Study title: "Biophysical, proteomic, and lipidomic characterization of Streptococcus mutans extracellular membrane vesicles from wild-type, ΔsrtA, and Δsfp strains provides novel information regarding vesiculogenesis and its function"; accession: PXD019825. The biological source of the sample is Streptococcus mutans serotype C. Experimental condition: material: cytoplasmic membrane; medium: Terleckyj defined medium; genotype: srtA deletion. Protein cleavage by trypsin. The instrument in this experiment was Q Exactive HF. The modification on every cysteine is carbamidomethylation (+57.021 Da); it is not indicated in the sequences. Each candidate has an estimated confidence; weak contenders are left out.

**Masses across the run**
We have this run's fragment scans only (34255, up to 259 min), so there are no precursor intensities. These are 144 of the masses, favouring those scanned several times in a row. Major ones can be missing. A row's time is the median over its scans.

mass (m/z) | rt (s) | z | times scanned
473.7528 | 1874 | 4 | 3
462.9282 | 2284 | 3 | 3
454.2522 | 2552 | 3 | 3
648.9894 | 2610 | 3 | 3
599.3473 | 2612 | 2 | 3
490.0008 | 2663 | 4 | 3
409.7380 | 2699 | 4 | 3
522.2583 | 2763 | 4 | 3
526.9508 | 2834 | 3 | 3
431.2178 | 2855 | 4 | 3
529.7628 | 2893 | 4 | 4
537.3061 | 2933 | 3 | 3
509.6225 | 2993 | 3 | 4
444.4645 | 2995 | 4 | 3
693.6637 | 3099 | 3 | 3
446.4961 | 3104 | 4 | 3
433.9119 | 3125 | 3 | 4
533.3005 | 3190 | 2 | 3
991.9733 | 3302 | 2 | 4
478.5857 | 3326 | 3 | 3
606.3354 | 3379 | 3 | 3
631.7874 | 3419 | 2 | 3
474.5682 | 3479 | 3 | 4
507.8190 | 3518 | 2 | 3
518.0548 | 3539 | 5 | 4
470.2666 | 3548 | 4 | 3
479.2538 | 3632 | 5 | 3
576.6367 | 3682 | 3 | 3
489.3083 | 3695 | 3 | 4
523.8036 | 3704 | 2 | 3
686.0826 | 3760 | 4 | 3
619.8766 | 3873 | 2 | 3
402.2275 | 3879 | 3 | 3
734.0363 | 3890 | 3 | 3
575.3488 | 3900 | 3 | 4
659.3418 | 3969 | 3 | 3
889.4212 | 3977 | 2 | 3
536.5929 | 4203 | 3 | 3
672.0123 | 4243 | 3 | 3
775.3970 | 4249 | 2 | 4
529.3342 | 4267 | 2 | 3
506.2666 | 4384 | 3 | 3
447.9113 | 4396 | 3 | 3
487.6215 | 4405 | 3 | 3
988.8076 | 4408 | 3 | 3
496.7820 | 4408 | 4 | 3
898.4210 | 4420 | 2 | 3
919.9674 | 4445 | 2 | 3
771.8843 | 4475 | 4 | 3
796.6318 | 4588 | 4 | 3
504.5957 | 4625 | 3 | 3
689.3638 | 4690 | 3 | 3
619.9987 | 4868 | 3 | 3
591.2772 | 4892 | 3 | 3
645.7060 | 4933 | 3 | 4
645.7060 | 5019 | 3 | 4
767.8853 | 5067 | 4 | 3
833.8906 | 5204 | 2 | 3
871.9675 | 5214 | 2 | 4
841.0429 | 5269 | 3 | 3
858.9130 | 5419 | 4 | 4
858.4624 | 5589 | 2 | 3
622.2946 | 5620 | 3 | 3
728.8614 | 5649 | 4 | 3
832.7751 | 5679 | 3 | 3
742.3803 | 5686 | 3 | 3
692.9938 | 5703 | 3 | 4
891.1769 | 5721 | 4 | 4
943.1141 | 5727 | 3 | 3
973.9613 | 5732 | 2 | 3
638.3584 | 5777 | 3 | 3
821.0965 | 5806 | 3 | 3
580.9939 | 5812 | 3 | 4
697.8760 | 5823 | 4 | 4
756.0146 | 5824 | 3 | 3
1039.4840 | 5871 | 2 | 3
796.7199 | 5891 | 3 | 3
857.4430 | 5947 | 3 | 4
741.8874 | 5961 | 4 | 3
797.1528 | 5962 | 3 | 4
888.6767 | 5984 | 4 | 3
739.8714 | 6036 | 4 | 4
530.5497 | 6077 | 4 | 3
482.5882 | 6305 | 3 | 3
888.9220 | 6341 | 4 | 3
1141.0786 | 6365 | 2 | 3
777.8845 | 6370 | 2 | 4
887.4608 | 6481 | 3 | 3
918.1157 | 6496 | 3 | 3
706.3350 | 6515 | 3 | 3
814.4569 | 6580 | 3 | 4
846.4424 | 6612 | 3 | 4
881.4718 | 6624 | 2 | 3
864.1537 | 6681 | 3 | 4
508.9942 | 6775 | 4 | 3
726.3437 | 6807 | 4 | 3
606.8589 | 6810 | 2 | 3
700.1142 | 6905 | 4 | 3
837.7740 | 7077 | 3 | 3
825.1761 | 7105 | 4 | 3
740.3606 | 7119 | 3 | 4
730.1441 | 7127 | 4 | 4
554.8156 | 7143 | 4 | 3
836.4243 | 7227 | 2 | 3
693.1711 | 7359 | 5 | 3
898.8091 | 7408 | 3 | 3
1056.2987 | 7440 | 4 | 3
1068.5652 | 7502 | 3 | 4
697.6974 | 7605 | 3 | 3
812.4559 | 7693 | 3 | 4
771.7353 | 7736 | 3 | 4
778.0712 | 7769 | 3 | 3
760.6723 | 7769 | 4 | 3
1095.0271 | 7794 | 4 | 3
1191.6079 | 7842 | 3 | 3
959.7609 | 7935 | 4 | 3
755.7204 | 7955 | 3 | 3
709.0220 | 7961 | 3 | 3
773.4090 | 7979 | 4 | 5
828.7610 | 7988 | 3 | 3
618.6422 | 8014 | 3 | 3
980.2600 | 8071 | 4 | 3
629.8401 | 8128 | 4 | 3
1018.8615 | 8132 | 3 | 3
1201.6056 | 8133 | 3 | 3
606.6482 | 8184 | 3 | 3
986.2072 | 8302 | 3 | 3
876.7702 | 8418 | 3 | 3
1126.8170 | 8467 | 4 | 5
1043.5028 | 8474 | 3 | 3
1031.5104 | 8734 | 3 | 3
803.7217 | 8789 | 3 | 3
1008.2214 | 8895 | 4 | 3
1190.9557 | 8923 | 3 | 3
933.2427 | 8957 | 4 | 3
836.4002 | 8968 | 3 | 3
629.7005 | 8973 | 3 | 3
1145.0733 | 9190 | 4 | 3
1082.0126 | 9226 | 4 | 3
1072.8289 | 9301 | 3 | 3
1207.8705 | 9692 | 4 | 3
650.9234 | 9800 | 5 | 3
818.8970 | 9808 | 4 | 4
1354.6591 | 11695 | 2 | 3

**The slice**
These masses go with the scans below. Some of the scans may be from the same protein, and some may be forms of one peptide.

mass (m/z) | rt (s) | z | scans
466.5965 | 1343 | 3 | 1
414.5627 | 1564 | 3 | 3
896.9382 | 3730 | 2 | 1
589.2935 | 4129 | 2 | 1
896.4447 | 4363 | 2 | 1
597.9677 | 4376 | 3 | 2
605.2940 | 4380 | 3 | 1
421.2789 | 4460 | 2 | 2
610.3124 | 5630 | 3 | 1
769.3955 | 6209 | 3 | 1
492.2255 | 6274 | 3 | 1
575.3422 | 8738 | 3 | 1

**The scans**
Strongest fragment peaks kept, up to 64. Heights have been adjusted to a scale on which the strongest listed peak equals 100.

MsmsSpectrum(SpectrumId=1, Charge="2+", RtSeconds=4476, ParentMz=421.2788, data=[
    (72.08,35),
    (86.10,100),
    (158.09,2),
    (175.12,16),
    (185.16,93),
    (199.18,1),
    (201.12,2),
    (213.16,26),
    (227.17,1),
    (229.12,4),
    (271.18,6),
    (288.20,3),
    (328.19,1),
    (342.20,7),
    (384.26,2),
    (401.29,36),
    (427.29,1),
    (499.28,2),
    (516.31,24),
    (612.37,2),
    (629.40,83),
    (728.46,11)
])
Peak annotations: 86.10 (imm. L/I); 185.16 (a2); 629.40 (y5); 401.29 (y3); 72.08 (imm. V); 213.16 (b2); 516.31 (y4); 175.12 (y1); 728.46 (y6); 342.20 (internal-LDL); 271.18 (y2-NH3); 229.12 (internal-LD); 288.20 (y2); 384.26 (y3-NH3); 612.37 (y5-NH3); 499.28 (y4-NH3); 158.09 (y1-NH3); 201.12 (internal-LD-CO); 227.17 (internal-LI); 199.18 (internal-LI-CO); 328.19 (internal-VLD)
Suggested sequence: LVLDLIR, probability 0.99
Protein: Large ribosomal subunit protein uL22 (rplV, Q8DS19)

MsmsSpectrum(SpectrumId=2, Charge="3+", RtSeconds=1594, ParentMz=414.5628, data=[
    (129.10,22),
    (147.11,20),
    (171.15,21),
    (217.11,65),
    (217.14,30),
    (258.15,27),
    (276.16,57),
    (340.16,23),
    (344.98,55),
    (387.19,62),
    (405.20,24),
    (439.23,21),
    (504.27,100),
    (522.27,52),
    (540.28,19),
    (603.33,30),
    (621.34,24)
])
Peak annotations: 504.27 (y4); 387.19 (y3-H2O); 276.16 (y2); 522.27 (b5-H2O); 603.33 (y5); 258.15 (y2-H2O); 405.20 (y3); 621.34 (b6-H2O); 340.16 (b3); 129.10 (y1-H2O); 439.23 (b4); 147.11 (y1); 540.28 (b5)
Suggested sequence: TTHVTVVVEEK, probability 0.99
Protein: Large ribosomal subunit protein uL22 (rplV, Q8DS19)

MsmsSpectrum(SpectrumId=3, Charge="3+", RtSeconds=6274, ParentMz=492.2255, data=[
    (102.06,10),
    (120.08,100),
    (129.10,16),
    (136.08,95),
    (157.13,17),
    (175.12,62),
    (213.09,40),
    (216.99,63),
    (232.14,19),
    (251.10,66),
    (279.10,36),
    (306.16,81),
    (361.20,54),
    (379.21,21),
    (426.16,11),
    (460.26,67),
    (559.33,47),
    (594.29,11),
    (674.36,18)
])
Peak annotations: 120.08 (imm. F); 136.08 (imm. Y); 460.26 (y3); 251.10 (a2); 175.12 (y1); 361.20 (y2); 559.33 (y4); 213.09 (internal-PD); 279.10 (b2); 674.36 (y5); 426.16 (b3)
Suggested sequence: DYFPDYDVVWR, probability 0.99
Protein: Exodeoxyribonuclease (smnA, Q9AIV4)

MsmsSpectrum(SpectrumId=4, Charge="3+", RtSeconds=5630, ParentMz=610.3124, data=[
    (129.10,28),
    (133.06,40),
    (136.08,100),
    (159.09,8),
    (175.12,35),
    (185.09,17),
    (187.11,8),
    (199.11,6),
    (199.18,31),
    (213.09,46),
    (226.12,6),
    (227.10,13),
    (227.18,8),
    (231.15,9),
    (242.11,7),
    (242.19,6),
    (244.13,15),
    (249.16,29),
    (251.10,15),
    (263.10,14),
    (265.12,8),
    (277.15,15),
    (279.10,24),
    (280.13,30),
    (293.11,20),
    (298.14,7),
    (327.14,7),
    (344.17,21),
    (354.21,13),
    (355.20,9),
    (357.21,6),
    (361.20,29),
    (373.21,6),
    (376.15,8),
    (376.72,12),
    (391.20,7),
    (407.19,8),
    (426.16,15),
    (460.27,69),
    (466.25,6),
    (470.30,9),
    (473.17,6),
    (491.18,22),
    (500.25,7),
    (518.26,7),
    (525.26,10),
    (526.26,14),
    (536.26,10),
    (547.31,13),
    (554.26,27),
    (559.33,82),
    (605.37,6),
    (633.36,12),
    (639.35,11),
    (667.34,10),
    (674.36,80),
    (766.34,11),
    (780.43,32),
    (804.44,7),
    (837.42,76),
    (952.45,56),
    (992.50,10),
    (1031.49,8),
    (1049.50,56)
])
Against scan 3, the neutral mass is about 354.26 Da heavier. Recurring here: that scan's y1, y2, y3, y4 and y5. Moved by the same mass: scan 3's b2 to 633.36 (b5 here), b3 to 780.43 (b6 here).
Peak annotations: 136.08 (imm. Y); 559.33 (y4); 674.36 (y5); 837.42 (y6); 460.27 (y3); 952.45 (y7); 1049.50 (y8); 213.09 (internal-PD); 175.12 (y1); 780.43 (b6); 199.18 (a2); 361.20 (y2); 554.26 (internal-KDYF); 279.10 (internal-DY); 491.18 (internal-PDYD); 344.17 (y2-NH3); 185.09 (internal-PD-CO); 251.10 (internal-DY-CO); 244.13 (internal-KD); 426.16 (internal-DYF); 633.36 (b5); 525.26 (y8++); 992.50 (b8); 470.30 (b4); 1031.49 (y8-H2O); 407.19 (internal-KDY); 159.09 (imm. W); 376.15 (internal-PDY); 227.18 (b2); 500.25 (internal-DVVW); 242.19 (internal-LK); 357.21 (internal-LKD)
Suggested sequence: ILKDYFPDYDVVWR, probability 0.99
Protein: Exodeoxyribonuclease (smnA, Q9AIV4)

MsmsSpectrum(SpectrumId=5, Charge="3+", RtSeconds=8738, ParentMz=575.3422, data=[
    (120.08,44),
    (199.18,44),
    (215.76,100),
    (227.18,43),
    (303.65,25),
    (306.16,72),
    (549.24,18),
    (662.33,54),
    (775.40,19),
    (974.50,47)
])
Peak annotations: 306.16 (y2); 662.33 (y5); 974.50 (y8); 199.18 (a2); 227.18 (b2); 549.24 (y4)
Suggested sequence: LLLLSPIAQIIQDMR, probability 0.90
Protein: Transport permease protein (rgpCc, O82875)

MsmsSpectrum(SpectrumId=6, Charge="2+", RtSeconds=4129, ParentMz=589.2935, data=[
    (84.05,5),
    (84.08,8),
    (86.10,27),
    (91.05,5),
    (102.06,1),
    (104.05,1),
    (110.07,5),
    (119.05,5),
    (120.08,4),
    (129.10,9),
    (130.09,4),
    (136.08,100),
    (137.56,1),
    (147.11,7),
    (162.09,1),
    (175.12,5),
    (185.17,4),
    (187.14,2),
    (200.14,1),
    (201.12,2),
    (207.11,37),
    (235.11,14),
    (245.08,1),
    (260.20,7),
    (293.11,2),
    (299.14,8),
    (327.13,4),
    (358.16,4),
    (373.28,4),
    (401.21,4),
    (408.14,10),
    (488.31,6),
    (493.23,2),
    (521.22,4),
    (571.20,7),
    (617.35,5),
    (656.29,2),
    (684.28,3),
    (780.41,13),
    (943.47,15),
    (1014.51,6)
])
Peak annotations: 136.08 (imm. Y); 207.11 (a2); 86.10 (imm. L/I); 943.47 (y7); 235.11 (b2); 780.41 (y6); 408.14 (internal-YED); 129.10 (y1-H2O); 299.14 (internal-YY-CO); 84.08 (imm. K-NH3); 571.20 (internal-YYED); 147.11 (y1); 260.20 (y2); 1014.51 (y8); 488.31 (y4); 617.35 (y5); 84.05 (imm. E-H2O); 327.13 (internal-YY); 521.22 (internal-YEDI); 130.09 (y1-NH3); 358.16 (internal-EDI); 373.28 (y3); 293.11 (internal-YE); 245.08 (internal-ED); 102.06 (imm. E)
Suggested sequence: YAYYEDILK, probability 0.99
Protein: Uncharacterized protein (SMU_1436c, Q8DTB8)

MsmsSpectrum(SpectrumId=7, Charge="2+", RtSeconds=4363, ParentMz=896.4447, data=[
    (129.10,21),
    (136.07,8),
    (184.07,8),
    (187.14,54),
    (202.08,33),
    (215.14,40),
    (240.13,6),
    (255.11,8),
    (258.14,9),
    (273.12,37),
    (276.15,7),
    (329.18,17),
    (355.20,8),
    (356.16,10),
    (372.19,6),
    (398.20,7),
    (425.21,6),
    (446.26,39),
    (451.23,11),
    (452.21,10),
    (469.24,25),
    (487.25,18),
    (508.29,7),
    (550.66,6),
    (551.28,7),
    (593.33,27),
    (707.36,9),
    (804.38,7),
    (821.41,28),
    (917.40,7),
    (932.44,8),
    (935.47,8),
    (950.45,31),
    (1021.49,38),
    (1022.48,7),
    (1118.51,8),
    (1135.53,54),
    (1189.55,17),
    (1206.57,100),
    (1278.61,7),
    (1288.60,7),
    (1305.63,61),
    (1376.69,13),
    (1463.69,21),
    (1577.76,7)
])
Peak annotations: 1206.57 (y11); 1305.63 (y12); 187.14 (a2); 1135.53 (y10); 215.14 (b2); 446.26 (y4); 1021.49 (y9); 273.12 (internal-NSA); 202.08 (internal-NS); 950.45 (y8); 821.41 (y7); 593.33 (y5); 469.24 (b5-H2O); 129.10 (y1-H2O); 1463.69 (y14); 487.25 (b5); 1189.55 (y11-NH3); 329.18 (b3); 1376.69 (y13); 258.14 (y2-H2O); 707.36 (y6); 184.07 (internal-NS-H2O); 1118.51 (y10-NH3); 932.44 (y8-H2O); 255.11 (internal-NSA-H2O); 398.20 (b4-H2O); 804.38 (y7-NH3); 1577.76 (y15); 276.15 (y2); 1288.60 (y12-NH3)
Suggested sequence: TLNSAVANAENNFGLEK, probability 0.99
Protein: Large ribosomal subunit protein uL22 (rplV, Q8DS19)

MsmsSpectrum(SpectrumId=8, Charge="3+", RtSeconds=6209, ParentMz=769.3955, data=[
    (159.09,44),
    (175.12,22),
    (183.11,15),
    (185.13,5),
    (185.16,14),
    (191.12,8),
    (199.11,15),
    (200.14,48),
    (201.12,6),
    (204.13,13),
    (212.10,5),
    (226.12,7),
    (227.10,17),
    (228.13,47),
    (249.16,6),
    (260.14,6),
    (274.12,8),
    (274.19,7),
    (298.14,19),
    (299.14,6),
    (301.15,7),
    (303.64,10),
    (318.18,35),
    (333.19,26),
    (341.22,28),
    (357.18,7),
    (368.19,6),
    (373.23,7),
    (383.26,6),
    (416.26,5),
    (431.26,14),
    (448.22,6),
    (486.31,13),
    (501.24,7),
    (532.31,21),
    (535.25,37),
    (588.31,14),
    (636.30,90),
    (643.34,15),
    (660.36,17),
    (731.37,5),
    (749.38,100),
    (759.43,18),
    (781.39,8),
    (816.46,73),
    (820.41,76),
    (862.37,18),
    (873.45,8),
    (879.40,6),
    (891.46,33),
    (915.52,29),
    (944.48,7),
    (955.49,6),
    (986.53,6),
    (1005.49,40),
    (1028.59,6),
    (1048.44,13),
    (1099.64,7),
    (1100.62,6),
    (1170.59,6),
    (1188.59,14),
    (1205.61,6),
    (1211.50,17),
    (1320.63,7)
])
Peak annotations: 749.38 (y7); 636.30 (y6); 820.41 (y8); 200.14 (internal-NI-CO); 228.13 (internal-NI); 159.09 (imm. W); 1005.49 (y10); 535.25 (y5); 891.46 (y9); 333.19 (y3); 175.12 (y1); 759.43 (b6); 183.11 (internal-IS-H2O); 1188.59 (b10); 486.31 (b4); 274.12 (internal-SW); 873.45 (b7); 373.23 (b3); 1320.63 (y13); 448.22 (y4); 1205.61 (y12); 201.12 (internal-IS); 260.14 (b2); 1170.59 (b10-H2O); 986.53 (b8); 185.13 (internal-AL); 731.37 (y7-H2O)
Suggested sequence: MKLISWNIDSLNAALTSDSAR, probability 0.99
Protein: Exodeoxyribonuclease (smnA, Q9AIV4)

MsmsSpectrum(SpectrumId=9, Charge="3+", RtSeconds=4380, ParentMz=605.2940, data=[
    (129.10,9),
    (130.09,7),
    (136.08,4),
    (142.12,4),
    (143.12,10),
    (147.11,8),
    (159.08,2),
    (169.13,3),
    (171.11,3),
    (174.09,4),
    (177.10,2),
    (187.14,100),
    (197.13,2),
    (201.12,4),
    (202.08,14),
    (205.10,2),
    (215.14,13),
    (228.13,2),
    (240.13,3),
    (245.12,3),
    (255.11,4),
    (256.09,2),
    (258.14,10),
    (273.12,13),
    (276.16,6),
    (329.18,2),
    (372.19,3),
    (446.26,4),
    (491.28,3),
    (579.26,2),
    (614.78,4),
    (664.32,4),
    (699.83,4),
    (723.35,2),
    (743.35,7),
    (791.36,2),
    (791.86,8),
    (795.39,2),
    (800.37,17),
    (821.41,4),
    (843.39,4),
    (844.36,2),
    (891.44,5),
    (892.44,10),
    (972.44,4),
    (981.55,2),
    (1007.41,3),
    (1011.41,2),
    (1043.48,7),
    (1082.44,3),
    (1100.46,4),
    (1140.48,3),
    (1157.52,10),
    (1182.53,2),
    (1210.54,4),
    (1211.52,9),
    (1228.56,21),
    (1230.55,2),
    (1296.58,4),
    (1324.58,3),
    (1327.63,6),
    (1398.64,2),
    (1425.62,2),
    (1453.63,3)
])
Against scan 7, this peptide measures about 21.99 Da heavier. Shared peaks include scan 7's b2, b3, y2, y4 and y7. Moved by the same mass: scan 7's y8 to 972.44, y9 to 1043.48, y10 to 1157.52, y11 to 1228.56, y12 to 1327.63.
Peak annotations: 187.14 (a2); 1228.56 (y11); 800.37 (y15++); 202.08 (internal-NS); 215.14 (b2); 273.12 (internal-NSA); 258.14 (y2-H2O); 1157.52 (y10); 143.12 (internal-AV-CO); 129.10 (y1-H2O); 1211.52 (y11-NH3); 791.86 (y15-NH3++); 147.11 (y1); 743.35 (y14++); 130.09 (y1-NH3); 1043.48 (y9); 276.16 (y2); 1327.63 (y12); 446.26 (y4); 255.11 (internal-NSA-H2O); 821.41 (y7); 972.44 (y8); 699.83 (y13++); 174.09 (internal-NS-CO); 1210.54 (y11-H2O); 614.78 (y11++); 664.32 (y12++); 1140.48 (y10-NH3); 372.19 (internal-NSAV); 171.11 (internal-AV); 329.18 (b3); 579.26 (y10++); 1425.62 (b14); 177.10 (internal-FG-CO); 197.13 (b2-H2O); 228.13 (internal-LN); 791.36 (y15-H2O++); 205.10 (internal-FG); 159.08 (internal-SA)
Suggested sequence: TLNSAVANAENNFGLEK and a sodium ion in place of a proton (+21.982 Da), position not fixed by the fragments, probability 0.90
Protein: Large ribosomal subunit protein uL22 (rplV, Q8DS19)

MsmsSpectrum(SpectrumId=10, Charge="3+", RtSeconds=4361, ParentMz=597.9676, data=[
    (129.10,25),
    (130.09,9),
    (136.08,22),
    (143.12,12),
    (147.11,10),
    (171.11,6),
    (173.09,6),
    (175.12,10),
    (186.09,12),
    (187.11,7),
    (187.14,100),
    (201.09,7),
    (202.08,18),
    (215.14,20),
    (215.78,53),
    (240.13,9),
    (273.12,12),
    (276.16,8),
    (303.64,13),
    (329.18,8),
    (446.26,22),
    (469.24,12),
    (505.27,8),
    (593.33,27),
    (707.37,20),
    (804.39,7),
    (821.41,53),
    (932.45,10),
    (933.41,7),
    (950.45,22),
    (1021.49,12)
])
Same neutral mass as scan 7, at another charge and at about the same time. The peaks in common include scan 7's b3, y2, y4, y5, y6, y7, y8 and y9.
Peak annotations: 187.14 (a2); 821.41 (y7); 593.33 (y5); 129.10 (y1-H2O); 446.26 (y4); 950.45 (y8); 215.14 (b2); 707.37 (y6); 202.08 (internal-NS); 1021.49 (y9); 273.12 (internal-NSA); 469.24 (b5-H2O); 143.12 (internal-AV-CO); 186.09 (internal-AN); 147.11 (y1); 932.45 (y8-H2O); 130.09 (y1-NH3); 329.18 (b3); 276.16 (y2); 933.41 (y8-NH3); 804.39 (y7-NH3); 201.09 (internal-AE); 173.09 (internal-AE-CO); 171.11 (internal-AV)
Suggested sequence: TLNSAVANAENNFGLEK, probability 0.99
Protein: Large ribosomal subunit protein uL22 (rplV, Q8DS19)

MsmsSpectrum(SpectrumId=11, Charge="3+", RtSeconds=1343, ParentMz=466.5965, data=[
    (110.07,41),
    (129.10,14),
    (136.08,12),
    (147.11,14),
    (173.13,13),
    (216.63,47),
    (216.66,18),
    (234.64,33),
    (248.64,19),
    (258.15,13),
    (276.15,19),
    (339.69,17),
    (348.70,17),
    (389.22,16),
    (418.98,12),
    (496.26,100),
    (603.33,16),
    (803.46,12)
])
Compared with scan 2, the neutral mass is about 156.10 Da heavier. Recurring here: that scan's y1, y2 and y5. Shifted by that mass: that scan's b3 to 496.26 (b4 here).
Peak annotations: 496.26 (b4); 110.07 (imm. H); 248.64 (b4++); 276.15 (y2); 339.69 (b6-H2O++); 348.70 (b6++); 603.33 (y5); 389.22 (b7-H2O++); 129.10 (y1-H2O); 147.11 (y1); 258.15 (y2-H2O); 803.46 (y7)
Suggested sequence: RTTHVTVVVEEK, probability 0.99
Protein: Large ribosomal subunit protein uL22 (rplV, Q8DS19)

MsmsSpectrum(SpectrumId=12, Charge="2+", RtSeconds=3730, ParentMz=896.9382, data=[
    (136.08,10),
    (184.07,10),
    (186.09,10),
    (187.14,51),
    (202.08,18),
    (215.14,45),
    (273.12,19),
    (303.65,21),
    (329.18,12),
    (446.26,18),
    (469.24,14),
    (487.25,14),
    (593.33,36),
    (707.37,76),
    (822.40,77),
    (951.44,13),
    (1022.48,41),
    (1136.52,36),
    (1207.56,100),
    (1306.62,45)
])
Against scan 10, the neutral mass is about 0.98 Da heavier. Shared peaks include that scan's b2, b3, y4, y5 and y6. Shifted by that mass: that scan's y7 to 822.40, y8 to 951.44, y9 to 1022.48.
Peak annotations: 1207.56 (y11); 822.40 (y7); 707.37 (y6); 187.14 (a2); 215.14 (b2); 1306.62 (y12); 1022.48 (y9); 593.33 (y5); 1136.52 (y10); 273.12 (internal-NSA); 446.26 (y4); 202.08 (internal-NS); 469.24 (b5-H2O); 487.25 (b5); 951.44 (y8); 329.18 (b3); 184.07 (internal-NS-H2O); 186.09 (internal-AN)
Suggested sequence: TLNSAVANAEN[+0.9840]NFGLEK, probability 0.70; TLNSAVANAENN[+0.9840]FGLEK, probability 0.25
Same sequence; the site is what is uncertain.
Protein: Large ribosomal subunit protein uL22 (rplV, Q8DS19)

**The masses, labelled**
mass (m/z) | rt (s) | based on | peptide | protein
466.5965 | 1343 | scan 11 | RTTHVTVVVEEK | rplV
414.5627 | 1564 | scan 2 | TTHVTVVVEEK | rplV
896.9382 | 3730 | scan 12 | TLNSAVANAEN[+0.9840]NFGLEK (site uncertain) | rplV
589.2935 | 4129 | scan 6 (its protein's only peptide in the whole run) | YAYYEDILK | Uncharacterized protein (Q8DTB8) (rests on one peptide)
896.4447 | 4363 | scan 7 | TLNSAVANAENNFGLEK | rplV
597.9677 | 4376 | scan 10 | TLNSAVANAENNFGLEK | rplV
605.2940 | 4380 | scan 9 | TLNSAVANAENNFGLEK plus a sodium ion in place of a proton (+21.982 Da), site not determined | rplV
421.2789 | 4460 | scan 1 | LVLDLIR | rplV
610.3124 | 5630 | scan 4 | ILKDYFPDYDVVWR | smnA
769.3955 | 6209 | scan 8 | MKLISWNIDSLNAALTSDSAR | smnA
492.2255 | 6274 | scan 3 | DYFPDYDVVWR | smnA
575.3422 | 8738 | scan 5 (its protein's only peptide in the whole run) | LLLLSPIAQIIQDMR | rgpCc (rests on one peptide)

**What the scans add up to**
- Scans 1, 2, 7, 9, 10, 11 and 12: 4 peptides of Large ribosomal subunit protein uL22 (rplV, Q8DS19). These scans cover residues 23-29, 54-70 and 103-114 of its 114 residues.
- Scans 3, 4 and 8: 3 peptides of Exodeoxyribonuclease (smnA, Q9AIV4). These scans cover residues 1-21 and 59-72 of its 275 residues.